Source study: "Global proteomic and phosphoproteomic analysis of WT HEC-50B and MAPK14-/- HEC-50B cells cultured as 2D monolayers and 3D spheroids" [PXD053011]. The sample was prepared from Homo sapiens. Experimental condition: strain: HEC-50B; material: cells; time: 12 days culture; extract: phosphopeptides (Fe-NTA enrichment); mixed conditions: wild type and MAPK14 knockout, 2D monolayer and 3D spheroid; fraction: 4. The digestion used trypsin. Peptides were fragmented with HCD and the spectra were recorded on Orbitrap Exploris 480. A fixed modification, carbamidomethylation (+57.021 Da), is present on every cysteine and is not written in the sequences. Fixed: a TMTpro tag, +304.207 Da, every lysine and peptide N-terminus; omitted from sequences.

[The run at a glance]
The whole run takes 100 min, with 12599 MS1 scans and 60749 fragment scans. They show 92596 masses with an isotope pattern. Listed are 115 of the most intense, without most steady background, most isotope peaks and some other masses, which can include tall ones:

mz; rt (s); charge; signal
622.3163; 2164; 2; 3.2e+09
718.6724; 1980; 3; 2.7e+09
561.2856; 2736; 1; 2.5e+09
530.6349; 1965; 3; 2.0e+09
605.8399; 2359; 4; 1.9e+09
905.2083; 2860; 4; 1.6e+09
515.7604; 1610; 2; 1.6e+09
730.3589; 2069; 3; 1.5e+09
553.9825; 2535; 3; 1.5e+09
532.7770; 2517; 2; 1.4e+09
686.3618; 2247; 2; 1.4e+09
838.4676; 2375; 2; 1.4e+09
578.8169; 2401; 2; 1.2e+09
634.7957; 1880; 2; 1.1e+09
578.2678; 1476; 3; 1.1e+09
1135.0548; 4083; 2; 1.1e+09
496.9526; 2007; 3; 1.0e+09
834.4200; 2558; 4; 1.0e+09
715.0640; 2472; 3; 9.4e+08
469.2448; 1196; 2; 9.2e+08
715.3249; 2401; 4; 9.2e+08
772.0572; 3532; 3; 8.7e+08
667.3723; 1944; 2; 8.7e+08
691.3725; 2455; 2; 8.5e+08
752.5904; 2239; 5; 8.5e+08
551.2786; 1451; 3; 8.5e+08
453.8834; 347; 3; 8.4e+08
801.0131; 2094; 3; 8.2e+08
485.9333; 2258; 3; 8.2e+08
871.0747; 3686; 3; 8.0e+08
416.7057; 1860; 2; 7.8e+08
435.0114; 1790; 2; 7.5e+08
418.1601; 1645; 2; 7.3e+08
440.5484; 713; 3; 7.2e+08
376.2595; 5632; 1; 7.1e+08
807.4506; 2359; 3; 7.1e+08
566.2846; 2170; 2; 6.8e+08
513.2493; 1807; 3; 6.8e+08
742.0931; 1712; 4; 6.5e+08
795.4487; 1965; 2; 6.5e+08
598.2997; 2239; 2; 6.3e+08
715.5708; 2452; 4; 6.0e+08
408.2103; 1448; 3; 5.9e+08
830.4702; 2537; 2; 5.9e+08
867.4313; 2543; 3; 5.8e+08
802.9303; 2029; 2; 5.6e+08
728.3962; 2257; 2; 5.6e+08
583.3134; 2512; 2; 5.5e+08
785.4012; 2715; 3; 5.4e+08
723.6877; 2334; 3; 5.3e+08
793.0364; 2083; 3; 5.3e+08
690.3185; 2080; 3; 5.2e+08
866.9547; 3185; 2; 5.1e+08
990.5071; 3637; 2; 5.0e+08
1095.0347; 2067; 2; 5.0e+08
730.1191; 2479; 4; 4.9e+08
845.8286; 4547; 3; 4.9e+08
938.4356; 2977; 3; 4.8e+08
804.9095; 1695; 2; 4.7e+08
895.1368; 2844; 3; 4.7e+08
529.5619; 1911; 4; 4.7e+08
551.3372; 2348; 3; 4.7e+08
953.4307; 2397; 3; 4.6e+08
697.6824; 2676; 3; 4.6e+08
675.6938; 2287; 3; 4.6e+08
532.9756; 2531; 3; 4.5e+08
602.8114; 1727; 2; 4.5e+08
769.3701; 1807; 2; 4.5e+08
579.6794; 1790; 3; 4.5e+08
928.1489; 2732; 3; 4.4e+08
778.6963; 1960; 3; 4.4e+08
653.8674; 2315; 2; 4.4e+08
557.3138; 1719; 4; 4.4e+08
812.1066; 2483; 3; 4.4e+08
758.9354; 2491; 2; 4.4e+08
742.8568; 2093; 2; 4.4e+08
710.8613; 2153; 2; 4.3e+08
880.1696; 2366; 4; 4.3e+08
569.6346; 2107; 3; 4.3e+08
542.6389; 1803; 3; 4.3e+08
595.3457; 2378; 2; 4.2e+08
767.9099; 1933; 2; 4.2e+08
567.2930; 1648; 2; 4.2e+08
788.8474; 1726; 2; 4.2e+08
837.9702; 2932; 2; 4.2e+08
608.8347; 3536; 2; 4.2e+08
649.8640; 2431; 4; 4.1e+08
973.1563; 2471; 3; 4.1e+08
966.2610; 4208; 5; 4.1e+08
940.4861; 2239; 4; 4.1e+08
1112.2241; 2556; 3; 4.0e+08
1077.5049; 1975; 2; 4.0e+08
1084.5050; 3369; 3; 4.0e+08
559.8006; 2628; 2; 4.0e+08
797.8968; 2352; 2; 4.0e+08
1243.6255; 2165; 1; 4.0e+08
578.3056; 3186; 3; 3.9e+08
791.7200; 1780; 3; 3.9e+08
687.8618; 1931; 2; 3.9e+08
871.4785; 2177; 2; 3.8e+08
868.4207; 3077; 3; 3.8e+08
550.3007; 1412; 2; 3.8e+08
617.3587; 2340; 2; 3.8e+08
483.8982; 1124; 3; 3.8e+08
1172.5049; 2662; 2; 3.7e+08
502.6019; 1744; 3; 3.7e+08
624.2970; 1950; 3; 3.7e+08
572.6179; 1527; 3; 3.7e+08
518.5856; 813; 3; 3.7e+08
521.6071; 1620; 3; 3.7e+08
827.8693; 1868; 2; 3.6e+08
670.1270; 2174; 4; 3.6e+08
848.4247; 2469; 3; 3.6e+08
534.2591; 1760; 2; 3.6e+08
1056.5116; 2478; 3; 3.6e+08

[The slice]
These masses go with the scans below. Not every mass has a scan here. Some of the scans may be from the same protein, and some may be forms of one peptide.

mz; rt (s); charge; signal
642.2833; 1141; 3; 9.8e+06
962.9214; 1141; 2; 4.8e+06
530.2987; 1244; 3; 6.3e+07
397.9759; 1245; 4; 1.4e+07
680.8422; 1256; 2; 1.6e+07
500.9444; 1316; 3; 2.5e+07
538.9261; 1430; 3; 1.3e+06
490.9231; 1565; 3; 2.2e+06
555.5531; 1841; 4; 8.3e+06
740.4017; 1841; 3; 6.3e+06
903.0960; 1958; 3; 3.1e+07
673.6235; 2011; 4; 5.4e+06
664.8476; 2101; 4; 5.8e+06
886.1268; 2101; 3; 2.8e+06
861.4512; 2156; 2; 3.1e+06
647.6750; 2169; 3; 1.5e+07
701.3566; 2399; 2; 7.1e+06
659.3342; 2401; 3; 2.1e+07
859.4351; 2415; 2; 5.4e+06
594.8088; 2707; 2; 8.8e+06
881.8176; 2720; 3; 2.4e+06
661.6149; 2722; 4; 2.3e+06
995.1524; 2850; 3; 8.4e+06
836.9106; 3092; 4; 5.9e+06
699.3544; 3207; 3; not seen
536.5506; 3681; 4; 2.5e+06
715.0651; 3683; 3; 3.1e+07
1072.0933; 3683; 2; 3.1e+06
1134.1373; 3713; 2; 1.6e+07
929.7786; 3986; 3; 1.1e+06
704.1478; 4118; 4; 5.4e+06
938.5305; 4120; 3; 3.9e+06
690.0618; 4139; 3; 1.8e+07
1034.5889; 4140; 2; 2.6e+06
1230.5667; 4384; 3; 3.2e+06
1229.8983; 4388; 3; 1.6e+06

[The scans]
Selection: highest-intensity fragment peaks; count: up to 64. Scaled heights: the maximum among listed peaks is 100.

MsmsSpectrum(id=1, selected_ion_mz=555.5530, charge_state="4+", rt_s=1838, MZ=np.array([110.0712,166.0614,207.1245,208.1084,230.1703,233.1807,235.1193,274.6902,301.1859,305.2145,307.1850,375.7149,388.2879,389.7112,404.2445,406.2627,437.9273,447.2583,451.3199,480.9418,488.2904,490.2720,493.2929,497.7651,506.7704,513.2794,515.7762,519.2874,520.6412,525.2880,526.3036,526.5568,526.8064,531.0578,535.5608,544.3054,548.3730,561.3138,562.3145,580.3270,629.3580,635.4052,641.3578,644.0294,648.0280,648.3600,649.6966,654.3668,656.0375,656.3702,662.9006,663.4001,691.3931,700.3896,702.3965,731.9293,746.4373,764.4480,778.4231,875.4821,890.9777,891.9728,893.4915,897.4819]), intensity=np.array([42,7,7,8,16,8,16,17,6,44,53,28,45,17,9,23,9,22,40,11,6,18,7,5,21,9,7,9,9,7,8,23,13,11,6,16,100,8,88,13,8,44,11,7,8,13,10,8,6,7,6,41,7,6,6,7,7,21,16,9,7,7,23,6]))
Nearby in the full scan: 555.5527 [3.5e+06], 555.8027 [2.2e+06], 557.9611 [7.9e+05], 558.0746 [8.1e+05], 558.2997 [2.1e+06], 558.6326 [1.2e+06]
Marked peaks:
m/z 110.0712: imm. H
m/z 207.1245: PH-CO internal
m/z 235.1193: PH internal
m/z 274.6902: y2++
m/z 305.2145: tag ion
m/z 406.2627: b1
m/z 451.3199: y1
m/z 488.2904: y7+++
m/z 493.2929: b2
m/z 520.6412: y8+++
m/z 531.0578: parent-H3PO4++++
m/z 548.3730: y2
m/z 562.3145: b3-H3PO4
m/z 635.4052: y3
m/z 663.4001: y6++
m/z 691.3931: KEE internal
m/z 731.9293: y7++
m/z 746.4373: y4-H2O
m/z 764.4480: y4
m/z 778.4231: KEES internal
m/z 875.4821: y5-H2O
m/z 893.4915: y5
Proposed peptides: {"TSS(ph)PHKEESPK": 0.95}
Protein: Poly(A) polymerase alpha (PAPOLA, P51003)

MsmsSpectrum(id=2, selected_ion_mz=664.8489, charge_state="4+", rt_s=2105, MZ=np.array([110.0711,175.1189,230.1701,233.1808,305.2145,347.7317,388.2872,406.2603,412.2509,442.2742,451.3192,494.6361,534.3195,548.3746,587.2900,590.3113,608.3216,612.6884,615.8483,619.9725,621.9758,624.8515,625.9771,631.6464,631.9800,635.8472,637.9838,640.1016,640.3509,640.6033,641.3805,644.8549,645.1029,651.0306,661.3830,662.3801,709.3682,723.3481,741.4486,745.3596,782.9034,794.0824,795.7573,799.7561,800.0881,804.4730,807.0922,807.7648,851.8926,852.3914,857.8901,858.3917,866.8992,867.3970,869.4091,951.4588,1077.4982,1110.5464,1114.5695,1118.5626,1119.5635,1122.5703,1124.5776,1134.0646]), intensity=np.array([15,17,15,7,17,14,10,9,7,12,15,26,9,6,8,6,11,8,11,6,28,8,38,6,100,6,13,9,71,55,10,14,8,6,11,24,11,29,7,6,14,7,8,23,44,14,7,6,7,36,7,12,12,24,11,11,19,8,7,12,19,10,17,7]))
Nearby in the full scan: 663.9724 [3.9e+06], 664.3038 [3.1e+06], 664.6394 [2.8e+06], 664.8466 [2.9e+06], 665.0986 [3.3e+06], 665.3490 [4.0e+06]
Marked peaks:
m/z 305.2145: tag ion
m/z 347.7317: y3++
m/z 406.2603: b1
m/z 412.2509: y4++
m/z 451.3192: y1
m/z 494.6361: y7+++
m/z 590.3113: b3-H2O
m/z 608.3216: b3
m/z 640.3509: parent-H3PO4++++
m/z 640.6033: parent-H3PO4++++ M+1
m/z 723.3481: b4
m/z 741.4486: y7++
m/z 804.4730: y9-H3PO4++
m/z 852.3914: b5
m/z 951.4588: b6
m/z 1077.4982: b8-H3PO4
Proposed peptides: {"TSDDEVGS(ph)PKEESRK": 0.99}
Protein: Aftiphilin (AFTPH, Q6ULP2)

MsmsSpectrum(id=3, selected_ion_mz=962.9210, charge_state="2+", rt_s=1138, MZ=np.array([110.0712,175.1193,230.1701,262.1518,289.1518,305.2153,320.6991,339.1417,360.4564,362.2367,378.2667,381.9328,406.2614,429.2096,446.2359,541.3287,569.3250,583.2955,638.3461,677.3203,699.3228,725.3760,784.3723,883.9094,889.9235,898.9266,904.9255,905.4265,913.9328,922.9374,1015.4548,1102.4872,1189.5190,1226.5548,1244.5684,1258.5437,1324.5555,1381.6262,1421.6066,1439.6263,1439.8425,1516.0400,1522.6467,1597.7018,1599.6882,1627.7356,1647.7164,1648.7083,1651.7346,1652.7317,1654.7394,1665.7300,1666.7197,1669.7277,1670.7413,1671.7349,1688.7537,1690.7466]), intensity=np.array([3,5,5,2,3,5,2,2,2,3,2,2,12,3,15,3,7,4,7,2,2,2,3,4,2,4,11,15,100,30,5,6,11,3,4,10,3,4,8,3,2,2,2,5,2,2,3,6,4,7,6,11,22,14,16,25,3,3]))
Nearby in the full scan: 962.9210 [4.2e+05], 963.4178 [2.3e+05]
Marked peaks:
m/z 110.0712: imm. H
m/z 175.1193: y1
m/z 262.1518: y2
m/z 305.2153: tag ion
m/z 339.1417: GGSH internal
m/z 378.2667: a1
m/z 406.2614: b1
m/z 429.2096: y4-NH3
m/z 446.2359: y4
m/z 541.3287: a2
m/z 569.3250: b2
m/z 583.2955: y5
m/z 638.3461: b3-H3PO4
m/z 725.3760: b4-H3PO4
m/z 784.3723: y8
m/z 913.9328: parent-H3PO4++
m/z 1015.4548: y11
m/z 1102.4872: y12
m/z 1189.5190: y13
m/z 1244.5684: b11-H3PO4
m/z 1258.5437: y14-H3PO4
m/z 1381.6262: b12-H3PO4
m/z 1421.6066: y15-H3PO4
Proposed peptides: {"TYS(ph)SSGSSGGSHPSSR": 0.98}
Protein: Abl interactor 2 (ABI2, Q9NYB9)

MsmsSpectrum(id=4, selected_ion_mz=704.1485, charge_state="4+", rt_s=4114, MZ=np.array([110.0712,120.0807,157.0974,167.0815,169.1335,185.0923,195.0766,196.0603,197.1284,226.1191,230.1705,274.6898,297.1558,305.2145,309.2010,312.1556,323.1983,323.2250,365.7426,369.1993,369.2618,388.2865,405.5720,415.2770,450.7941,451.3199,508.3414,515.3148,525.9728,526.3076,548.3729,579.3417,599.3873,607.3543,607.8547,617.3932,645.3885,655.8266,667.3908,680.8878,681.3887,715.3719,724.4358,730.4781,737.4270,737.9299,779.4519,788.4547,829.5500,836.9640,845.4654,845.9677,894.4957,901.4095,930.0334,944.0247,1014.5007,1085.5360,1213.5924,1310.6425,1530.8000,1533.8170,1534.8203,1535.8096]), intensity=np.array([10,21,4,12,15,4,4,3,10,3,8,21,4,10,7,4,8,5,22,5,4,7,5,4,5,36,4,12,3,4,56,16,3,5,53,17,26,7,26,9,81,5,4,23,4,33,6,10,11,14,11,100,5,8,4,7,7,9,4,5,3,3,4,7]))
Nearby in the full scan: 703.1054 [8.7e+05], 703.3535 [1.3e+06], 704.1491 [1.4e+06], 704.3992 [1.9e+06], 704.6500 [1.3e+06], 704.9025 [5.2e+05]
Marked peaks:
m/z 120.0807: imm. F
m/z 169.1335: PV-CO internal
m/z 197.1284: PV internal
m/z 274.6898: y2++
m/z 305.2145: tag ion
m/z 309.2010: y3-H3PO4++
m/z 312.1556: DPV internal
m/z 365.7426: y4-H3PO4++
m/z 369.2618: b1++
m/z 415.2770: y5-H3PO4++
m/z 450.7941: b2++
m/z 451.3199: y1
m/z 515.3148: b3++
m/z 548.3729: y2
m/z 579.3417: b4++
m/z 607.8547: b5++
m/z 617.3932: y3-H3PO4
m/z 681.3887: b6++
m/z 715.3719: y3
m/z 730.4781: y4-H3PO4
m/z 737.9299: b7++
m/z 779.4519: b8-H2O++
m/z 788.4547: b8++
m/z 829.5500: y5-H3PO4
m/z 836.9640: b9-H2O++
m/z 845.9677: b9++
m/z 894.4957: b10++
m/z 944.0247: b11++
Proposed peptides: {"KYEQGFITDPVVLS(ph)PK": 0.99}
Protein: Inosine-5'-monophosphate dehydrogenase 2 (IMPDH2, P12268)

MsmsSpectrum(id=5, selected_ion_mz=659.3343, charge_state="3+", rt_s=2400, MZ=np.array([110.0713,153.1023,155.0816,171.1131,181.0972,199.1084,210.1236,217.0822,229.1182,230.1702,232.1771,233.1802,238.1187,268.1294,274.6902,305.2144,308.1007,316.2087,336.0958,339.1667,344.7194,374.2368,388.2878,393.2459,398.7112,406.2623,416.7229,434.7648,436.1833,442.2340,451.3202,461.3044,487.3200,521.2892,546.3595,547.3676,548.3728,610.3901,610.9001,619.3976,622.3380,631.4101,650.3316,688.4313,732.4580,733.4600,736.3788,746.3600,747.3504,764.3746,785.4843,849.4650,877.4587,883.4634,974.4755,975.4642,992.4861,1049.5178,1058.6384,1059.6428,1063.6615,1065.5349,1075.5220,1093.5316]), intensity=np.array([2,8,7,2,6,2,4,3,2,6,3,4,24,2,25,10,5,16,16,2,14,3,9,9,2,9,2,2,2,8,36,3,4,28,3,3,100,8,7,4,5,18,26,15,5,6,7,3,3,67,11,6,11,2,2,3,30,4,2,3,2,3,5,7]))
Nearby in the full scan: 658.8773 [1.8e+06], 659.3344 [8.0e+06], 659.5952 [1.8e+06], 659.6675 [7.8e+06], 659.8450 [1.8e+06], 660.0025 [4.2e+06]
Marked peaks:
m/z 155.0816: PG internal
m/z 171.1131: TP-CO internal
m/z 181.0972: TP-H2O internal
m/z 199.1084: TP internal
m/z 217.0822: DT internal
m/z 229.1182: ID internal
m/z 274.6902: y2++
m/z 305.2144: tag ion
m/z 316.2087: y3-H3PO4++
m/z 336.0958: PGT(ph) internal
m/z 344.7194: y4-H3PO4++
m/z 393.2459: y5-H3PO4++
m/z 406.2623: b1
m/z 442.2340: y5++
m/z 451.3202: y1
m/z 521.2892: b2
m/z 548.3728: y2
m/z 622.3380: a3
m/z 631.4101: y3-H3PO4
m/z 650.3316: b3
m/z 688.4313: y4-H3PO4
m/z 736.3788: a4
m/z 746.3600: b4-H2O
m/z 747.3504: b4-NH3
m/z 764.3746: b4
m/z 785.4843: y5-H3PO4
m/z 849.4650: a5
m/z 877.4587: b5
m/z 883.4634: y5
m/z 974.4755: b6-H2O
m/z 975.4642: b6-NH3
m/z 992.4861: b6
m/z 1065.5349: a7
m/z 1075.5220: b7-H2O
m/z 1093.5316: b7
Proposed peptides: {"TDENIDTPGT(ph)PK": 0.99}
Protein: Aftiphilin (AFTPH, Q6ULP2)

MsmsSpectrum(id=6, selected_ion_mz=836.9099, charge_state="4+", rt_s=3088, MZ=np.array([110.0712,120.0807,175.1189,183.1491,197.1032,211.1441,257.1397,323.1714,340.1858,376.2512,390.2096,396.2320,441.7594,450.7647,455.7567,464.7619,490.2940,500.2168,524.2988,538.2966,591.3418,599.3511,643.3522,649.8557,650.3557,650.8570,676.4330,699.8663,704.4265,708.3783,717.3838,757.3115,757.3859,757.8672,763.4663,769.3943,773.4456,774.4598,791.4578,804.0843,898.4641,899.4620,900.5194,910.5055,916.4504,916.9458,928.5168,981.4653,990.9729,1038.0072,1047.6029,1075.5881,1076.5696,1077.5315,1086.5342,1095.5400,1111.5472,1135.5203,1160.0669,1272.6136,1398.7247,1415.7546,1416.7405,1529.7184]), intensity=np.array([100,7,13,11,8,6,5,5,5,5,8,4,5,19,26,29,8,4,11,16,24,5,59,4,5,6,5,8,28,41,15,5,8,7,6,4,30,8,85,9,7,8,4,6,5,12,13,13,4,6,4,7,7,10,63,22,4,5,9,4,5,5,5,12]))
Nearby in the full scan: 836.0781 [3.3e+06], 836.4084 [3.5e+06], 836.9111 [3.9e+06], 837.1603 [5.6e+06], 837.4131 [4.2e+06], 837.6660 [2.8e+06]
Marked peaks:
m/z 110.0712: imm. H
m/z 120.0807: imm. F
m/z 175.1189: y1
m/z 183.1491: PI-CO internal
m/z 211.1441: PI internal
m/z 323.1714: PPQ internal
m/z 340.1858: PIE internal
m/z 376.2512: b1
m/z 390.2096: y3
m/z 455.7567: b6-H2O++
m/z 464.7619: b6++
m/z 490.2940: b2
m/z 500.2168: PIEC internal
m/z 538.2966: b7++
m/z 591.3418: b3
m/z 643.3522: y6
m/z 676.4330: a4
m/z 704.4265: b4
m/z 708.3783: y14-H3PO4++
m/z 763.4663: a5
m/z 769.3943: y8-H3PO4
m/z 773.4456: b5-H2O
m/z 791.4578: b5
m/z 900.5194: a6
m/z 910.5055: b6-H2O
m/z 916.4504: b13++
m/z 916.9458: y17-H3PO4++
m/z 928.5168: b6
m/z 981.4653: y18-H3PO4++
m/z 1038.0072: y19-H3PO4++
m/z 1075.5881: b7
m/z 1077.5315: b16++
m/z 1086.5342: y20-H3PO4++
m/z 1135.5203: y20++
m/z 1160.0669: y21-H3PO4++
m/z 1415.7546: y14-H3PO4
Proposed peptides: {"ANTLSHFPIECQEPPQPARGS(ph)PGVSQR": 0.99}
Protein: TBC1 domain family member 1 (TBC1D1, Q86TI0)

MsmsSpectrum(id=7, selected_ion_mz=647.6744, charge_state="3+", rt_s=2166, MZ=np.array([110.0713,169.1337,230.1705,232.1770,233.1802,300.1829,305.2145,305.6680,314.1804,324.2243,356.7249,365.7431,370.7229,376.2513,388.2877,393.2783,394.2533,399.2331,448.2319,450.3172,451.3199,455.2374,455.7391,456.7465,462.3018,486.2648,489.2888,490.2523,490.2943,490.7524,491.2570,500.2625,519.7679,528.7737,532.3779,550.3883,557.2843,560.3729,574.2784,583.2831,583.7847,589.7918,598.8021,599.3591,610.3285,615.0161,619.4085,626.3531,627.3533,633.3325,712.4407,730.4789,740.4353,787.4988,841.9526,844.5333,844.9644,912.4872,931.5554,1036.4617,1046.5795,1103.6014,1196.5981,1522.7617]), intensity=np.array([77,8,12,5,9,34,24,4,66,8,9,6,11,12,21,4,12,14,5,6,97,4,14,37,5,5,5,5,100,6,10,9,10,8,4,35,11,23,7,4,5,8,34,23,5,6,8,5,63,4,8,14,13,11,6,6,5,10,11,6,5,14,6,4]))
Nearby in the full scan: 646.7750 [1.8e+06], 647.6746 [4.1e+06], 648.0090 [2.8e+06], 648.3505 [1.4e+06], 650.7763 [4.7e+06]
Marked peaks:
m/z 110.0713: imm. H
m/z 305.2145: tag ion
m/z 305.6680: b3-NH3++
m/z 314.1804: b3++
m/z 324.2243: y3++
m/z 365.7431: y4-H3PO4++
m/z 370.7229: b4++
m/z 376.2513: b1
m/z 394.2533: y5-H3PO4++
m/z 399.2331: b5++
m/z 448.2319: b6-NH3++
m/z 451.3199: y1
m/z 456.7465: b6++
m/z 462.3018: a2
m/z 490.2943: b2
m/z 491.2570: b7-H2O++
m/z 500.2625: b7++
m/z 519.7679: b8-H2O++
m/z 528.7737: b8++
m/z 532.3779: y2-H2O
m/z 550.3883: y2
m/z 557.2843: b9++
m/z 598.8021: b10-H3PO4++
m/z 599.3591: a3
m/z 610.3285: b3-NH3
m/z 615.0161: parent-H3PO4+++
m/z 627.3533: b3
m/z 712.4407: a4
m/z 730.4789: y4-H3PO4
m/z 740.4353: b4
m/z 787.4988: y5-H3PO4
m/z 912.4872: b6
m/z 931.5554: y7-H3PO4
m/z 1046.5795: y8-H3PO4
m/z 1103.6014: y9-H3PO4
m/z 1196.5981: b10-H3PO4
Proposed peptides: {"ANHLGDSGGT(ph)PVK": 0.99}
Protein: TBC1 domain family member 1 (TBC1D1, Q86TI0)

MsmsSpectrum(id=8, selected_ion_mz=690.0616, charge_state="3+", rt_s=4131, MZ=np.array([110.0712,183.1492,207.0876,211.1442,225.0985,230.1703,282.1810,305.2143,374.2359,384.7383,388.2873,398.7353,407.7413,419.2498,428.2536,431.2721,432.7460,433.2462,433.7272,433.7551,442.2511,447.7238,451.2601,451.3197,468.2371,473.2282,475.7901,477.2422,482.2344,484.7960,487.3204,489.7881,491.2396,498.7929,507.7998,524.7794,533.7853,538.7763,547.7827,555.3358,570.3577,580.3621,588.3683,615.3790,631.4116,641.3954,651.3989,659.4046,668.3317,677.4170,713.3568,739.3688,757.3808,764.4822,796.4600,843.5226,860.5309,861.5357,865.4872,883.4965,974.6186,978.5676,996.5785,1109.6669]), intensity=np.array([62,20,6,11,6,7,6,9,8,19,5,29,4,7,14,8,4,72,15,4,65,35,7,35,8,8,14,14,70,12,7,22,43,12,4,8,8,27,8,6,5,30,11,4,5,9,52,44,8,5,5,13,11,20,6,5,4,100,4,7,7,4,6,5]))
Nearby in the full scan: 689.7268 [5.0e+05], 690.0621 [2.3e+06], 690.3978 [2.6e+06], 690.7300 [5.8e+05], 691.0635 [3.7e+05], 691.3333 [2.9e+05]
Marked peaks:
m/z 110.0712: imm. H
m/z 183.1492: LP-CO internal
m/z 207.0876: HS-H2O internal
m/z 211.1442: LP internal
m/z 225.0985: HS internal
m/z 282.1810: PLA internal
m/z 305.2143: tag ion
m/z 374.2359: y4-NH3++
m/z 398.7353: b5-H3PO4++
m/z 431.2721: y5++
m/z 442.2511: b6-H3PO4++
m/z 447.7238: b5++
m/z 451.3197: y1
m/z 482.2344: b6-H2O++
m/z 487.3204: b2-H3PO4
m/z 491.2396: b6++
m/z 498.7929: b7-H3PO4++
m/z 538.7763: b7-H2O++
m/z 547.7827: b7++
m/z 555.3358: b8-H3PO4++
m/z 580.3621: y2
m/z 588.3683: b3-H3PO4
m/z 651.3989: y3
m/z 659.4046: b4-H3PO4
m/z 668.3317: b3-H2O
m/z 739.3688: b4-H2O
m/z 757.3808: b4
m/z 764.4822: y4
m/z 796.4600: b5-H3PO4
m/z 843.5226: y5-H2O
m/z 861.5357: y5
m/z 883.4965: b6-H3PO4
m/z 974.6186: y6
m/z 996.5785: b7-H3PO4
m/z 1109.6669: b8-H3PO4
Proposed peptides: {"S(ph)LTAHSLLPLAEK": 0.99}
Protein: Ras GTPase-activating-like protein IQGAP3 (IQGAP3, Q86VI3)

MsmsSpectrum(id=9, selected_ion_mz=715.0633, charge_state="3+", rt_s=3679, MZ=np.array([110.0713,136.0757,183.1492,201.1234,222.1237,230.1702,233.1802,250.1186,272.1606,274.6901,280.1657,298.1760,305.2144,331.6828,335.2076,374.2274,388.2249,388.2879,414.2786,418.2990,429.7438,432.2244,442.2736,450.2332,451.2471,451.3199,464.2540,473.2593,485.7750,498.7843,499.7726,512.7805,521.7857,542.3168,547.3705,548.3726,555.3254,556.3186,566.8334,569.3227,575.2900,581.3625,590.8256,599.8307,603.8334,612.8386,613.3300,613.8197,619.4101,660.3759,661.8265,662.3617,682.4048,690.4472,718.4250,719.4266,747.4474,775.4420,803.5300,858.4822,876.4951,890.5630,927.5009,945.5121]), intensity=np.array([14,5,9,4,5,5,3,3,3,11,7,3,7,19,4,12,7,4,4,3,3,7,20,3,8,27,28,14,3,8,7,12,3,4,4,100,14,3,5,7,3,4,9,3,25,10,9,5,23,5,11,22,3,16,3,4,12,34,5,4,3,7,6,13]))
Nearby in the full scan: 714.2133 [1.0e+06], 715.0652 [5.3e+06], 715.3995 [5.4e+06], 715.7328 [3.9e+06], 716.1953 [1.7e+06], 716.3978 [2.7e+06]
Marked peaks:
m/z 110.0713: imm. H
m/z 136.0757: imm. Y
m/z 201.1234: IS internal
m/z 272.1606: GIT internal
m/z 274.6901: y2++
m/z 280.1657: PIS-H2O internal
m/z 298.1760: PIS internal
m/z 305.2144: tag ion
m/z 331.6828: b3++
m/z 388.2249: b4++
m/z 414.2786: a1
m/z 429.7438: b5-H2O++
m/z 442.2736: b1
m/z 451.3199: y1
m/z 473.2593: b6-H3PO4++
m/z 521.7857: b7-H3PO4++
m/z 548.3726: y2
m/z 619.4101: y3
m/z 661.8265: b9-H2O++
m/z 662.3617: b3
m/z 682.4048: parent-H3PO4+++
m/z 690.4472: y4
m/z 747.4474: a4
m/z 775.4420: b4
m/z 803.5300: y5
m/z 858.4822: b5-H2O
m/z 876.4951: b5
m/z 890.5630: y6
m/z 945.5121: b6-H3PO4
Proposed peptides: {"HYGITS(ph)PISLAAPK": 0.90, "HYGIT(ph)SPISLAAPK": 0.10}
Localization is not certain.
Protein: Poly(A) polymerase alpha (PAPOLA, P51003)

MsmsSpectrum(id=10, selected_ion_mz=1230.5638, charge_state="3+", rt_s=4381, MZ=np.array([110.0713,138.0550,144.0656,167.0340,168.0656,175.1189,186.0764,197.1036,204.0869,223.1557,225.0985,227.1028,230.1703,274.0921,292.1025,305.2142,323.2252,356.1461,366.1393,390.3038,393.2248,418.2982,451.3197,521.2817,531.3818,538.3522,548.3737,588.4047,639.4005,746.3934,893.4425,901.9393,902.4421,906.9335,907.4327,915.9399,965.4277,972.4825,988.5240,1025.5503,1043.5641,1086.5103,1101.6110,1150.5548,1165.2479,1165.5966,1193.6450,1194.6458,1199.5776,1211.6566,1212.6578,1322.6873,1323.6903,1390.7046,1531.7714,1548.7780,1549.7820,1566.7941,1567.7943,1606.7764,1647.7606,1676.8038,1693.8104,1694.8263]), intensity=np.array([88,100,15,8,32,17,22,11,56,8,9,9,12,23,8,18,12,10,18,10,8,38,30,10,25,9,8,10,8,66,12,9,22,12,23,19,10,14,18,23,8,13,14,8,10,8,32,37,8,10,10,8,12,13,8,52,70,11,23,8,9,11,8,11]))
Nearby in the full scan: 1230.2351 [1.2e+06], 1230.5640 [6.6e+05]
Marked peaks:
m/z 110.0713: imm. H
m/z 175.1189: y1
m/z 305.2142: tag ion
m/z 356.1461: PEE internal
m/z 390.3038: a1
m/z 393.2248: y3
m/z 418.2982: b1
m/z 521.2817: y4
m/z 531.3818: b2
m/z 588.4047: b3
m/z 746.3934: y6
m/z 915.9399: b15-H3PO4++
m/z 972.4825: b16-H3PO4++
m/z 988.5240: b7-H3PO4
m/z 1025.5503: y9-H3PO4
m/z 1086.5103: b7
m/z 1101.6110: b8-H3PO4
m/z 1193.6450: y11-H3PO4
m/z 1194.6458: y11-H3PO4 M+1
m/z 1199.5776: b8
m/z 1322.6873: y12-H3PO4
m/z 1323.6903: y12-H3PO4 M+1
m/z 1390.7046: b11-H3PO4
m/z 1548.7780: y14-H3PO4
m/z 1549.7820: y14-H3PO4 M+1
m/z 1606.7764: b13-H3PO4
m/z 1693.8104: b14-H3PO4
m/z 1694.8263: b14-H3PO4 M+1
Proposed peptides: {"LLGSS(ph)EDLSSDSESHLPEEPAPLS(ph)PQQAFR picked at isotope +2": 0.50, "LLGS(ph)SEDLSSDSESHLPEEPAPLS(ph)PQQAFR picked at isotope +2": 0.45}
Localization is not certain.
Protein: TBC1 domain family member 1 (TBC1D1, Q86TI0)

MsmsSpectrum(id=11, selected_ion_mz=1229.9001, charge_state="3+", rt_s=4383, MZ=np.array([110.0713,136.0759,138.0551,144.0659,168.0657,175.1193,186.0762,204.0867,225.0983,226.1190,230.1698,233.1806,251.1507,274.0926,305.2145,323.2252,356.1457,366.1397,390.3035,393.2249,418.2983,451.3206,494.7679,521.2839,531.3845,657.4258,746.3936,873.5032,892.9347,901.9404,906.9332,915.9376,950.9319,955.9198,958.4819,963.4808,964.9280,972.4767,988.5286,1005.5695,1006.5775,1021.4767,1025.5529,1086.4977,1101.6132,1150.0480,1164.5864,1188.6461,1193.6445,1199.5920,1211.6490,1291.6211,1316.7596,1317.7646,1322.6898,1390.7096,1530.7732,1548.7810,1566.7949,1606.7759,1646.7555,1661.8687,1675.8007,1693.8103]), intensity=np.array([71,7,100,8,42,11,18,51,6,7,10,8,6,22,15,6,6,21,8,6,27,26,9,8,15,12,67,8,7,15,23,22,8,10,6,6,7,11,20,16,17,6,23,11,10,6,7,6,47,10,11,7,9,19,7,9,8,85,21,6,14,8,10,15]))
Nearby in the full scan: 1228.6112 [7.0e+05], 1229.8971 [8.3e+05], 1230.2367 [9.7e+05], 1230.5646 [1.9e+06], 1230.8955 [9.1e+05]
Marked peaks:
m/z 110.0713: imm. H
m/z 175.1193: y1
m/z 225.0983: SH internal
m/z 226.1190: PQ internal
m/z 251.1507: HL internal
m/z 305.2145: tag ion
m/z 356.1457: PEE internal
m/z 390.3035: a1
m/z 393.2249: y3
m/z 418.2983: b1
m/z 521.2839: y4
m/z 531.3845: b2
m/z 657.4258: b4-H3PO4
m/z 746.3936: y6
m/z 873.5032: b6-H3PO4
m/z 915.9376: b15-H3PO4++
m/z 955.9198: b15-H2O++
m/z 964.9280: b15++
m/z 972.4767: b16-H3PO4++
m/z 988.5286: b7-H3PO4
m/z 1021.4767: b16++
m/z 1025.5529: y9-H3PO4
m/z 1086.4977: b7
m/z 1101.6132: b8-H3PO4
m/z 1150.0480: b19-H3PO4++
m/z 1188.6461: b9-H3PO4
m/z 1193.6445: y11-H3PO4
m/z 1199.5920: b8
m/z 1291.6211: y11
m/z 1322.6898: y12-H3PO4
m/z 1390.7096: b11-H3PO4
m/z 1548.7810: y14-H3PO4
m/z 1606.7759: b13-H3PO4
m/z 1646.7555: y14
m/z 1661.8687: y15-H3PO4
m/z 1693.8103: b14-H3PO4
Proposed peptides: {"LLGS(ph)SEDLSSDSESHLPEEPAPLS(ph)PQQAFR": 0.60, "LLGSS(ph)EDLSSDSESHLPEEPAPLS(ph)PQQAFR": 0.35}
Localization is not certain.
Protein: TBC1 domain family member 1 (TBC1D1, Q86TI0)

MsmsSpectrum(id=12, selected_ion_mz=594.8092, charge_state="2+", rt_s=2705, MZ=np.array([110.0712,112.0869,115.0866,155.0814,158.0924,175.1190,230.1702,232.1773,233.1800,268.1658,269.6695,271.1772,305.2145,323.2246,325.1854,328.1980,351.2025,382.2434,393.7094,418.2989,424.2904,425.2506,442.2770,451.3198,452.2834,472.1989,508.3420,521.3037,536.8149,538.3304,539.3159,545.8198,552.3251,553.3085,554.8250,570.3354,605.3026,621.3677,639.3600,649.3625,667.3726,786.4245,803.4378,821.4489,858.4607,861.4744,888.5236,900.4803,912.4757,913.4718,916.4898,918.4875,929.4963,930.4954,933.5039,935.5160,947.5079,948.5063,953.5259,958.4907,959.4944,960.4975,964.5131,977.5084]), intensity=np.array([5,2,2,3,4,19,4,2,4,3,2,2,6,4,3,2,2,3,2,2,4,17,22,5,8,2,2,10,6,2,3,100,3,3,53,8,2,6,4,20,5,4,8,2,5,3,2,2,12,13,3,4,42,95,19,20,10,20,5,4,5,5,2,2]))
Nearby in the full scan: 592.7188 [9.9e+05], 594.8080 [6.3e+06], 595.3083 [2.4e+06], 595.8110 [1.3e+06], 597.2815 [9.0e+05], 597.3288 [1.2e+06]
Marked peaks:
m/z 112.0869: imm. R-NH3
m/z 158.0924: y1-NH3
m/z 175.1190: y1
m/z 268.1658: PGL internal
m/z 271.1772: y2-NH3
m/z 305.2145: tag ion
m/z 328.1980: y3-NH3
m/z 424.2904: a1
m/z 425.2506: y4-NH3
m/z 442.2770: y4
m/z 452.2834: b1
m/z 521.3037: b2-H3PO4
m/z 545.8198: parent-H3PO4++
m/z 553.3085: y5-NH3
m/z 570.3354: y5
m/z 639.3600: y6-H3PO4
m/z 649.3625: b3-H3PO4
m/z 803.4378: b5-H3PO4
Proposed peptides: {"FS(ph)QPGLR": 0.99}
Protein: TBC1 domain family member 1 (TBC1D1, Q86TI0)

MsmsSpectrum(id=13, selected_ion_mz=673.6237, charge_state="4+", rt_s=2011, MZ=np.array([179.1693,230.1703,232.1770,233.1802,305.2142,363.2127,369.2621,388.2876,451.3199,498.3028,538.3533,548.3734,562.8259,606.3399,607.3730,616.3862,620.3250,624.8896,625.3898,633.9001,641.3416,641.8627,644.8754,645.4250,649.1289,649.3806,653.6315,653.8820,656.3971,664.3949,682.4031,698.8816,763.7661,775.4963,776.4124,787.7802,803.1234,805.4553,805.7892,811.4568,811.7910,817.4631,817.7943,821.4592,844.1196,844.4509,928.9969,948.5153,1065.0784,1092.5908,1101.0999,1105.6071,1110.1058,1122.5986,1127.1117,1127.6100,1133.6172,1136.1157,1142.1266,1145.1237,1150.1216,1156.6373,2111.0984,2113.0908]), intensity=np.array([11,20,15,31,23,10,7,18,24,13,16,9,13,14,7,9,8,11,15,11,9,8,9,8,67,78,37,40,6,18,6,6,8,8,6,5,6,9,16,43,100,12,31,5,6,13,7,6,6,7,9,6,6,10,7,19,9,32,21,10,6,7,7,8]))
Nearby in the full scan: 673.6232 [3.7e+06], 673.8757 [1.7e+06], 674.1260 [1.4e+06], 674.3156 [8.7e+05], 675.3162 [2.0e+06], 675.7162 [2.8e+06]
Marked peaks:
m/z 305.2142: tag ion
m/z 369.2621: b1++
m/z 451.3199: y1
m/z 498.3028: b3++
m/z 538.3533: y2
m/z 562.8259: b4++
m/z 606.3399: b5++
m/z 607.3730: y3-H2O
m/z 625.3898: y3
m/z 641.8627: b6++
m/z 649.1289: parent-H3PO4++++
m/z 649.3806: parent-H3PO4++++ M+1
m/z 656.3971: y8-H3PO4++
m/z 664.3949: y4-H2O
m/z 682.4031: y4
m/z 698.8816: b8++
m/z 928.9969: y13-H3PO4++
Proposed peptides: {"KEEESAGGT(ph)KGSSK": 0.75, "KEEESAGGTKGS(ph)SK": 0.20}
Localization is not certain.
Protein: NEDD8-conjugating enzyme Ubc12 (UBE2M, P61081)

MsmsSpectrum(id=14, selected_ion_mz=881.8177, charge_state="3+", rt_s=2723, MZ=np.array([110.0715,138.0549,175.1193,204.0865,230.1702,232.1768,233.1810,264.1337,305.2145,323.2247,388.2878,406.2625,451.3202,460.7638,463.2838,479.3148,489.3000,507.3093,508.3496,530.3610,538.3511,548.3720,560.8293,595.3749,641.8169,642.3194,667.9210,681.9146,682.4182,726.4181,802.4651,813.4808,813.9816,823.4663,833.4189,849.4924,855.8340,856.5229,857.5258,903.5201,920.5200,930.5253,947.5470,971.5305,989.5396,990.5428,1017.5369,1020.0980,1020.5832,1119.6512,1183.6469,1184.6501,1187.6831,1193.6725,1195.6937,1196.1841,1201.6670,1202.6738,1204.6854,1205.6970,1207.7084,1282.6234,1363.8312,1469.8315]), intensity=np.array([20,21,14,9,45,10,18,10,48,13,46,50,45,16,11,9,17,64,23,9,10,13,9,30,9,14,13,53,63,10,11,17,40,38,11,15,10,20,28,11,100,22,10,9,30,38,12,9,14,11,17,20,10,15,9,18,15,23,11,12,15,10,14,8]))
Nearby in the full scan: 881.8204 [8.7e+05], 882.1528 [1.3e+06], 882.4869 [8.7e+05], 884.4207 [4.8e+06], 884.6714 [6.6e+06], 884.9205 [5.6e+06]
Marked peaks:
m/z 305.2145: tag ion
m/z 406.2625: b1
m/z 451.3202: y1
m/z 460.7638: y6++
m/z 479.3148: a2
m/z 489.3000: b2-H2O
m/z 507.3093: b2
m/z 530.3610: KP internal
m/z 595.3749: y3
m/z 681.9146: b7++
m/z 682.4182: b7++ M+1
m/z 726.4181: y4
m/z 802.4651: b5
m/z 813.4808: b10-H3PO4++
m/z 823.4663: y5
m/z 856.5229: PPTQK internal
m/z 920.5200: y6
m/z 930.5253: b6
m/z 989.5396: y7-H3PO4
m/z 1183.6469: y9-H3PO4
m/z 1184.6501: y9-H3PO4 M+1
Proposed peptides: {"TTPPTQKPPS(ph)PPMSGK": 0.99}
Protein: Abl interactor 2 (ABI2, Q9NYB9)

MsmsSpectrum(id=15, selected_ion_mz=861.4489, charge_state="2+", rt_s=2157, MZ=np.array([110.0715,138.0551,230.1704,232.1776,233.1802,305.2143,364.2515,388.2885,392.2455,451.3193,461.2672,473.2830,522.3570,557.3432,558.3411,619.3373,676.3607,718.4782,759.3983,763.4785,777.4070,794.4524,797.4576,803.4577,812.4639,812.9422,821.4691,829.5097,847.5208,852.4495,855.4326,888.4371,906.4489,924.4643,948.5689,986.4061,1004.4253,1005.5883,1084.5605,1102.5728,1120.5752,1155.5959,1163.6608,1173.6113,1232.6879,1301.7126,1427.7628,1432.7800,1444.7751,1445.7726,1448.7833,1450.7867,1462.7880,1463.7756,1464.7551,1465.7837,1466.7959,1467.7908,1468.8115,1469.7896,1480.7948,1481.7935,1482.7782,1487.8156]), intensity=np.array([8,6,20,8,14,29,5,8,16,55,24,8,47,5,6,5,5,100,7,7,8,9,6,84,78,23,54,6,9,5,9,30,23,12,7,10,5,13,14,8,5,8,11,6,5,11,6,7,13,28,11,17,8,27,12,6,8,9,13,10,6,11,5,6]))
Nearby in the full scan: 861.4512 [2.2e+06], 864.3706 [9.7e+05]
Marked peaks:
m/z 305.2143: tag ion
m/z 364.2515: a1
m/z 392.2455: b1
m/z 451.3193: y1
m/z 461.2672: b2-H3PO4
m/z 522.3570: y2
m/z 619.3373: b4-H3PO4
m/z 676.3607: b5-H3PO4
m/z 718.4782: y4
m/z 777.4070: b6-H3PO4
m/z 812.4639: parent-H3PO4++
m/z 829.5097: y5-H2O
m/z 847.5208: y5
m/z 852.4495: parent-H2O++
m/z 906.4489: b7-H3PO4
m/z 948.5689: y6
m/z 986.4061: b7-H2O
m/z 1004.4253: b7
m/z 1005.5883: y7
m/z 1102.5728: b9-H3PO4
m/z 1163.6608: y9
m/z 1173.6113: b10-H3PO4
m/z 1232.6879: y10-H3PO4
Proposed peptides: {"SS(ph)GTGTEPVAK": 0.95}
Protein: Aftiphilin (AFTPH, Q6ULP2)

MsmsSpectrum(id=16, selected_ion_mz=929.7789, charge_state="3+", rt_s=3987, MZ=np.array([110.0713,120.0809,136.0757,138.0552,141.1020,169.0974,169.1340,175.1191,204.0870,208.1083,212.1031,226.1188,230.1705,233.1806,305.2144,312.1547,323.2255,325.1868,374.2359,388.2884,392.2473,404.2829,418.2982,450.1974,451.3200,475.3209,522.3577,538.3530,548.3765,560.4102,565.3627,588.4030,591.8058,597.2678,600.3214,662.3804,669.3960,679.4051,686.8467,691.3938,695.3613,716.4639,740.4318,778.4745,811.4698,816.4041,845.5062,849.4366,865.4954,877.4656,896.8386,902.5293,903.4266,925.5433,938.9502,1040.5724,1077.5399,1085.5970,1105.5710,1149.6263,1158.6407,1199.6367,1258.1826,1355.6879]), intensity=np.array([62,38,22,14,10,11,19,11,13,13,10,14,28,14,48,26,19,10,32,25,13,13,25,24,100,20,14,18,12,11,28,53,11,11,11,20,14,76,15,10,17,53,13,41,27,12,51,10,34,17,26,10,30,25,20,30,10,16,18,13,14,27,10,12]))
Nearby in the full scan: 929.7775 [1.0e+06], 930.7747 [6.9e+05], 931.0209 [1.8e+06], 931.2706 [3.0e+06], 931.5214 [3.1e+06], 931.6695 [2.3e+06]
Marked peaks:
m/z 120.0809: imm. F
m/z 305.2144: tag ion
m/z 312.1547: PVD internal
m/z 418.2982: b1
m/z 451.3200: y1
m/z 475.3209: b2
m/z 560.4102: a3
m/z 565.3627: y2
m/z 588.4030: b3
m/z 662.3804: y3-NH3
m/z 679.4051: y3
m/z 716.4639: b4
m/z 778.4745: y4
m/z 845.5062: b5
m/z 902.5293: b6
m/z 925.5433: y5
m/z 1040.5724: y6
m/z 1085.5970: b8-H3PO4
m/z 1199.6367: b9-H3PO4
Proposed peptides: {"LGLQEGS(ph)NNSS(ph)PVDFVNNK": 0.85, "LGLQEGS(ph)NNS(ph)SPVDFVNNK": 0.10}
Localization is not certain.
Protein: Sperm-associated antigen 5 (SPAG5, Q96R06)

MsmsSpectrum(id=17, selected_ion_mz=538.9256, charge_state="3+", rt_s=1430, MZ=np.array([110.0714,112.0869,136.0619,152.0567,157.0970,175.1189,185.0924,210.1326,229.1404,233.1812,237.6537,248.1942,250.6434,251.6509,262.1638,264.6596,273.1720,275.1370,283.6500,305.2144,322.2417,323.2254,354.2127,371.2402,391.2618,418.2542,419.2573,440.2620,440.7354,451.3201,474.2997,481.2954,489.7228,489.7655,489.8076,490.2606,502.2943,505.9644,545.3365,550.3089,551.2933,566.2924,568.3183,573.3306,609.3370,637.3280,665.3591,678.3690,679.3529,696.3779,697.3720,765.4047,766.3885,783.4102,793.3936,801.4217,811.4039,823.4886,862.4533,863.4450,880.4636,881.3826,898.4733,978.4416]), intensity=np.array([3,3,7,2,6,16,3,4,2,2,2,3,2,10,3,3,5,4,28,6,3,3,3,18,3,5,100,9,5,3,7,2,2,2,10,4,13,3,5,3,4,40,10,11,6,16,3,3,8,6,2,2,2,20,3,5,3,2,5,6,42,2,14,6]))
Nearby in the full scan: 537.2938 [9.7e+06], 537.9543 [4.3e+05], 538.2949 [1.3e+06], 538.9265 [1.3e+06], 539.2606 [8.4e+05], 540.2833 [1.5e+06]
Marked peaks:
m/z 112.0869: imm. R-NH3
m/z 157.0970: PS-CO internal
m/z 175.1189: y1
m/z 185.0924: PS internal
m/z 305.2144: tag ion
m/z 354.2127: y3-NH3
m/z 371.2402: y3
m/z 391.2618: a1
m/z 419.2573: b1
m/z 440.2620: y4-H3PO4
m/z 440.7354: y8-H3PO4++
m/z 489.7228: y8++
m/z 502.2943: b2-CH4SO
m/z 566.2924: b2
m/z 568.3183: y5-H3PO4
m/z 573.3306: b3-CH4SO
m/z 609.3370: a3
m/z 637.3280: b3
m/z 696.3779: y6-H3PO4
m/z 783.4102: y7-H3PO4
m/z 880.4636: y8-H3PO4
m/z 881.3826: y7
m/z 978.4416: y8
Proposed peptides: {"NM(ox)APSQQS(ph)PVR": 0.99}
Protein: Abl interactor 2 (ABI2, Q9NYB9)

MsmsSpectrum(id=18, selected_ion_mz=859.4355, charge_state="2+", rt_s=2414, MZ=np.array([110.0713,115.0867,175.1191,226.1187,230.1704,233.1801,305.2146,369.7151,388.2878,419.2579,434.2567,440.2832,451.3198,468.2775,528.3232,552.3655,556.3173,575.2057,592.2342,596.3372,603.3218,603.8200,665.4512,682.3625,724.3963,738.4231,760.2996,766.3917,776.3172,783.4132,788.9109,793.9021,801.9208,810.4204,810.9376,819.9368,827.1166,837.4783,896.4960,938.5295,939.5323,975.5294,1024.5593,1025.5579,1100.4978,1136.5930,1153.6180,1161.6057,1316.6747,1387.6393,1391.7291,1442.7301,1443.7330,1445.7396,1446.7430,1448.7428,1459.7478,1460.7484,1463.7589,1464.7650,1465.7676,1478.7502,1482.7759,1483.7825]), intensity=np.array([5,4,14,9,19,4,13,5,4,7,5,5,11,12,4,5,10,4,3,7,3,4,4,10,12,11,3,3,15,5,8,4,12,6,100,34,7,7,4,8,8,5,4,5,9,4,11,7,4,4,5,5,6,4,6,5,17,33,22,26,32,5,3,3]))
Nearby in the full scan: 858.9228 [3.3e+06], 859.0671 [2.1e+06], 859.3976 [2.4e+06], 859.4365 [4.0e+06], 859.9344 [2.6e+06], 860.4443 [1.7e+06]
Marked peaks:
m/z 175.1191: y1
m/z 305.2146: tag ion
m/z 440.2832: a1
m/z 468.2775: b1
m/z 596.3372: b2
m/z 682.3625: y6-H3PO4
m/z 724.3963: b3
m/z 783.4132: y7-H3PO4
m/z 837.4783: b4
m/z 896.4960: y8-H3PO4
m/z 938.5295: b5
m/z 939.5323: b5 M+1
m/z 1024.5593: y9-H3PO4
m/z 1025.5579: y9-H3PO4 M+1
Proposed peptides: {"YQQITPVNQS(ph)R": 0.85, "something unlisted": 0.15}
Protein: Mitogen-activated protein kinase kinase kinase 20 (MAP3K20, Q9NYL2)

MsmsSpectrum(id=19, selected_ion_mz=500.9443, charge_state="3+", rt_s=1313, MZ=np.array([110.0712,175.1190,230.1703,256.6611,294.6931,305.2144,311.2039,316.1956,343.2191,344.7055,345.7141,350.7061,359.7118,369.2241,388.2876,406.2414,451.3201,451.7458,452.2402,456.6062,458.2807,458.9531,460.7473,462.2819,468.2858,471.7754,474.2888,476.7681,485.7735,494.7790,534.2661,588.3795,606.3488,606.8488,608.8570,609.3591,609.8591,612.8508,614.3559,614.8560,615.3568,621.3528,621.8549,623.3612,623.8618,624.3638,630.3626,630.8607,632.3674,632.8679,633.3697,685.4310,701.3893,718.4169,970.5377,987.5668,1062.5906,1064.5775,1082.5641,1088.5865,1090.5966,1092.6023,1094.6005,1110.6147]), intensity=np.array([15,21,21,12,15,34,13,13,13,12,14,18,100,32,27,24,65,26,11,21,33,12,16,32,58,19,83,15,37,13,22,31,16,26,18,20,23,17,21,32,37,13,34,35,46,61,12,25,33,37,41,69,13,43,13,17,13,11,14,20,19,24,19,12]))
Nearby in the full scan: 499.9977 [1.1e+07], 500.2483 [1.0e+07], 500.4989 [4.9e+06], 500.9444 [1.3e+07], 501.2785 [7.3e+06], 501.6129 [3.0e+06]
Marked peaks:
m/z 110.0712: imm. H
m/z 294.6931: y2++
m/z 305.2144: tag ion
m/z 316.1956: b3-H2O++
m/z 343.2191: y3++
m/z 359.7118: b4-H3PO4++
m/z 451.3201: y1
m/z 468.2858: parent-H3PO4+++
m/z 476.7681: b6-H3PO4++
m/z 588.3795: y2
m/z 632.3674: b3-NH3
m/z 685.4310: y3
m/z 718.4169: b4-H3PO4
Proposed peptides: {"RTSS(ph)PHK": 0.50, "RTS(ph)SPHK": 0.25, "RT(ph)SSPHK": 0.20}
Localization is not certain.
Protein: Poly(A) polymerase alpha (PAPOLA, P51003)

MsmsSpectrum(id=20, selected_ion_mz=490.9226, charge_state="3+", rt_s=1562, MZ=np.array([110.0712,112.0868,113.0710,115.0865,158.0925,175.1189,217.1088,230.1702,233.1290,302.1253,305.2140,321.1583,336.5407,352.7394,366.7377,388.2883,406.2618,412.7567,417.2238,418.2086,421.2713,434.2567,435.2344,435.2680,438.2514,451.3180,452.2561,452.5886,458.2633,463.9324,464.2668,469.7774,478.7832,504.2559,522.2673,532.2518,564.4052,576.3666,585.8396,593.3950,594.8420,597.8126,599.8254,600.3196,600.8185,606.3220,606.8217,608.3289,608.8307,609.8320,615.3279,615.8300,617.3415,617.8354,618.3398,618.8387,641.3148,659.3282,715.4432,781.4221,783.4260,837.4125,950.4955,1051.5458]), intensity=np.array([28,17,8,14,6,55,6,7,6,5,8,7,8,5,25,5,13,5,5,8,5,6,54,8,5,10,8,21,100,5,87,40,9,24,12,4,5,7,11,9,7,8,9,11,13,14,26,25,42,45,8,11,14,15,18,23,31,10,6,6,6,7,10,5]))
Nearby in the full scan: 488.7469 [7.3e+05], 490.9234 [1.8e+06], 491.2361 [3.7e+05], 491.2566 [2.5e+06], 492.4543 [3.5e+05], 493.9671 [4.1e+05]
Marked peaks:
m/z 110.0712: imm. H
m/z 112.0868: imm. R-NH3
m/z 158.0925: y1-NH3
m/z 175.1189: y1
m/z 305.2140: tag ion
m/z 321.1583: y2-NH3
m/z 366.7377: b4++
m/z 406.2618: b1
m/z 417.2238: y3-H2O
m/z 418.2086: y3-NH3
m/z 435.2344: y3
m/z 435.2680: b5++
m/z 458.2633: parent-H3PO4+++
m/z 469.7774: b6-H3PO4++
m/z 504.2559: y4-H3PO4
m/z 576.3666: b3
m/z 641.3148: y5-H3PO4
m/z 715.4432: b4-NH3
Proposed peptides: {"TLGRHS(ph)PYR": 0.99}
Protein: Abl interactor 2 (ABI2, Q9NYB9)

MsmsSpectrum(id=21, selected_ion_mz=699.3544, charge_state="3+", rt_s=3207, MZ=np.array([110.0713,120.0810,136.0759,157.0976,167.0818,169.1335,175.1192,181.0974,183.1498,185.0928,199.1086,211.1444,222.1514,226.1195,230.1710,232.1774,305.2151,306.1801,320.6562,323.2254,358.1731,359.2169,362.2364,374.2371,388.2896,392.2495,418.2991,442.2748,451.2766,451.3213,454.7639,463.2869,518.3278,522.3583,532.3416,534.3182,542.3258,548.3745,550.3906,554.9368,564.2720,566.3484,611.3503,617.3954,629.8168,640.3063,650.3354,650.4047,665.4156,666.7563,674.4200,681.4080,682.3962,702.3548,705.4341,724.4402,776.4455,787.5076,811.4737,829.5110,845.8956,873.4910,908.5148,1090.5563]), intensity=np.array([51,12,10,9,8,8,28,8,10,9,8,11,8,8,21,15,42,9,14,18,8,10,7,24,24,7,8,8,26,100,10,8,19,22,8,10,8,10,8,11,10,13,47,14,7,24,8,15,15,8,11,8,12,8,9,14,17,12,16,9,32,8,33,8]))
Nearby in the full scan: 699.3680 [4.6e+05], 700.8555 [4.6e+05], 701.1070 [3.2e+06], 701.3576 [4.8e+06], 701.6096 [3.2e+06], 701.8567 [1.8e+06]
Marked peaks:
m/z 305.2151: tag ion
m/z 306.1801: y2++
m/z 451.3213: y1
m/z 454.7639: y5++
m/z 542.3258: b3-H3PO4
m/z 611.3503: y2
m/z 640.3063: b3
m/z 702.3548: b4-H3PO4
m/z 724.4402: y3
m/z 811.4737: y4
m/z 908.5148: y5
m/z 1090.5563: b8-H3PO4
Proposed peptides: {"S(ph)PACSSLTPSLCK": 0.99}
Protein: Sperm-associated antigen 5 (SPAG5, Q96R06)

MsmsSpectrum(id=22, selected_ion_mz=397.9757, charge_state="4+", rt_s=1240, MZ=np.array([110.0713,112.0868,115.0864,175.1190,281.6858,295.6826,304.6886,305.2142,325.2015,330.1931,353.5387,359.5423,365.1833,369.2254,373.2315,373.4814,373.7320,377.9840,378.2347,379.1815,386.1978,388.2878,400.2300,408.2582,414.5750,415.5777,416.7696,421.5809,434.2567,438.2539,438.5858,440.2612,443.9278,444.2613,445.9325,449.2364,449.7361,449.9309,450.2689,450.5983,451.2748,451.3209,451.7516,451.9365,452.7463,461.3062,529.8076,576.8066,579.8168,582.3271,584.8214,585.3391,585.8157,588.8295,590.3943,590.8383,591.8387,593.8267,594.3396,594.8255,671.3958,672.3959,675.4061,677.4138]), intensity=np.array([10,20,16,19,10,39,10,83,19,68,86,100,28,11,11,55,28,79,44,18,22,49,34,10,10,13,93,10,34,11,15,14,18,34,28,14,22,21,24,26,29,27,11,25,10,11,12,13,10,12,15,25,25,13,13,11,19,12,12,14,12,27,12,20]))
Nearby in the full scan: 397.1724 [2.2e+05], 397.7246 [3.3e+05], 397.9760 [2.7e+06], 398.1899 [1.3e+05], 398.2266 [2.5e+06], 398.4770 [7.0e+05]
Marked peaks:
m/z 112.0868: imm. R-NH3
m/z 295.6826: b2++
m/z 305.2142: tag ion
m/z 330.1931: b3-H3PO4++
m/z 373.4814: parent-H3PO4++++
m/z 373.7320: parent-H3PO4++++ M+1
m/z 379.1815: b3++
m/z 408.2582: y4-NH3++
m/z 416.7696: y4++
m/z 434.2567: b1
m/z 451.3209: y1
m/z 590.3943: y2-NH3
Proposed peptides: {"ERS(ph)PQRK": 0.90}
Protein: Cell division cycle and apoptosis regulator protein 1 (CCAR1, Q8IX12)

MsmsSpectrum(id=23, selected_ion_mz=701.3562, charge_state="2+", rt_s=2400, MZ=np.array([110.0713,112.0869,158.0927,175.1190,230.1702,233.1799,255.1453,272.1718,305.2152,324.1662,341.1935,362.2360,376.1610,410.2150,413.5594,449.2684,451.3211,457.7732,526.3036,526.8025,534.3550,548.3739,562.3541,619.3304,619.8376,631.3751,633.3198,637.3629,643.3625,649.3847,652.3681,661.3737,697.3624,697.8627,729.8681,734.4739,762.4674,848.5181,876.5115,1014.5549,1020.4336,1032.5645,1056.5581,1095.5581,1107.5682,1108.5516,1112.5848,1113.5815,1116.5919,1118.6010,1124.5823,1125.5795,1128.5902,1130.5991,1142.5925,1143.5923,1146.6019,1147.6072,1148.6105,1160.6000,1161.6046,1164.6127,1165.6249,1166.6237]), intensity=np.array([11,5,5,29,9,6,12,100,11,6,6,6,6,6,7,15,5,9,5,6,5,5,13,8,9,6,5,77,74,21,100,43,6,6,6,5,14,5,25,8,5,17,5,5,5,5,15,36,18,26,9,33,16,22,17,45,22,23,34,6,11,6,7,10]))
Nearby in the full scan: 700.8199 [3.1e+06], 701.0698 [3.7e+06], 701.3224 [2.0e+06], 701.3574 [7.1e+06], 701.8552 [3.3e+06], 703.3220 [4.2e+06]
Marked peaks:
m/z 112.0869: imm. R-NH3
m/z 158.0927: y1-NH3
m/z 175.1190: y1
m/z 255.1453: y2-NH3
m/z 272.1718: y2
m/z 305.2152: tag ion
m/z 341.1935: y3-H3PO4
m/z 362.2360: b1
m/z 449.2684: b2
m/z 534.3550: a3
m/z 562.3541: b3
m/z 631.3751: b4-H2O
m/z 649.3847: b4
m/z 652.3681: parent-H3PO4++
m/z 734.4739: a5
m/z 762.4674: b5
m/z 848.5181: a6
m/z 876.5115: b6
m/z 1032.5645: b8-H3PO4
Proposed peptides: {"GSISLNSS(ph)PR": 0.98}
Protein: Mitogen-activated protein kinase kinase kinase 20 (MAP3K20, Q9NYL2)

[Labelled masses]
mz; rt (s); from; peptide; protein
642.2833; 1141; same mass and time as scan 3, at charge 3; TYS(ph)SSGSSGGSHPSSR; ABI2
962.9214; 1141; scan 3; TYS(ph)SSGSSGGSHPSSR; ABI2
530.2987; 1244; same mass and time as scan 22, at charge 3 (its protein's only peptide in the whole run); ERS(ph)PQRK; CCAR1 (rests on one peptide)
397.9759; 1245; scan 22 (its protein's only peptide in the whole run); ERS(ph)PQRK; CCAR1 (rests on one peptide)
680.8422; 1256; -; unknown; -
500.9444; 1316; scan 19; RTSS(ph)PHK (site uncertain); PAPOLA
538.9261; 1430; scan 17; NM(ox)APSQQS(ph)PVR; ABI2
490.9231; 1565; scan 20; TLGRHS(ph)PYR; ABI2
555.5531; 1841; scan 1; TSS(ph)PHKEESPK; PAPOLA
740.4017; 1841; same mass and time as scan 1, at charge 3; TSS(ph)PHKEESPK; PAPOLA
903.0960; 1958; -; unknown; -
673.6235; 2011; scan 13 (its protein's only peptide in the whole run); KEEESAGGT(ph)KGSSK (site uncertain); UBE2M (rests on one peptide)
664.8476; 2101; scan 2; TSDDEVGS(ph)PKEESRK; AFTPH
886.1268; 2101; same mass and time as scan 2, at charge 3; TSDDEVGS(ph)PKEESRK; AFTPH
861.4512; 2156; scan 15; SS(ph)GTGTEPVAK; AFTPH
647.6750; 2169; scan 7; ANHLGDSGGT(ph)PVK; TBC1D1
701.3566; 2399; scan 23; GSISLNSS(ph)PR; MAP3K20
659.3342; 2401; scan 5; TDENIDTPGT(ph)PK; AFTPH
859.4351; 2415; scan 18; YQQITPVNQS(ph)R; MAP3K20
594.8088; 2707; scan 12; FS(ph)QPGLR; TBC1D1
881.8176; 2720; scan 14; TTPPTQKPPS(ph)PPMSGK; ABI2
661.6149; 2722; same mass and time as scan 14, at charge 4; TTPPTQKPPS(ph)PPMSGK; ABI2
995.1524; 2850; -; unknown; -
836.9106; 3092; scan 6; ANTLSHFPIECQEPPQPARGS(ph)PGVSQR; TBC1D1
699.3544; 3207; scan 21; S(ph)PACSSLTPSLCK; SPAG5
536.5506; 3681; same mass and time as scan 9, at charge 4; HYGITS(ph)PISLAAPK (site uncertain); PAPOLA
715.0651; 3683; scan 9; HYGITS(ph)PISLAAPK (site uncertain); PAPOLA
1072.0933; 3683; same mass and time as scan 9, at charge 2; HYGITS(ph)PISLAAPK (site uncertain); PAPOLA
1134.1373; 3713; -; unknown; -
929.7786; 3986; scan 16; LGLQEGS(ph)NNSS(ph)PVDFVNNK (site uncertain); SPAG5
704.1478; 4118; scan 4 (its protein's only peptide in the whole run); KYEQGFITDPVVLS(ph)PK; IMPDH2 (rests on one peptide)
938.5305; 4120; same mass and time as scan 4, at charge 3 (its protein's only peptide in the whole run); KYEQGFITDPVVLS(ph)PK; IMPDH2 (rests on one peptide)
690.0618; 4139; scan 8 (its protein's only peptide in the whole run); S(ph)LTAHSLLPLAEK; IQGAP3 (rests on one peptide)
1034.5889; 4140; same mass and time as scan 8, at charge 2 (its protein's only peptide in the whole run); S(ph)LTAHSLLPLAEK; IQGAP3 (rests on one peptide)
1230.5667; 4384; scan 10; LLGSS(ph)EDLSSDSESHLPEEPAPLS(ph)PQQAFR picked at isotope +2 (site uncertain); TBC1D1
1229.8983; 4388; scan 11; LLGS(ph)SEDLSSDSESHLPEEPAPLS(ph)PQQAFR (site uncertain); TBC1D1

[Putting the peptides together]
- Scans 1, 9 and 19: 3 peptides of Poly(A) polymerase alpha (PAPOLA, P51003). These scans cover residues 19-32 and 651-662 of its 745 residues.
- Scans 2, 5 and 15: 3 peptides of Aftiphilin (AFTPH, Q6ULP2). These scans cover residues 375-389, 517-527 and 608-619 of its 936 residues.
- Scans 3, 14, 17 and 20: 4 peptides of Abl interactor 2 (ABI2, Q9NYB9). These scans cover residues 174-189, 191-199, 220-230 and 240-255 of its 513 residues.
- Scans 6, 7, 10, 11 and 12: 4 peptides of TBC1 domain family member 1 (TBC1D1, Q86TI0). These scans cover residues 236-242, 562-591, 594-620 and 643-655 of its 1168 residues.
- Scans 16 and 21: 2 peptides of Sperm-associated antigen 5 (SPAG5, Q96R06). These scans cover residues 43-74 of its 1193 residues.
- Scans 18 and 23: 2 peptides of Mitogen-activated protein kinase kinase kinase 20 (MAP3K20, Q9NYL2). These scans cover residues 624-634 and 684-693 of its 800 residues.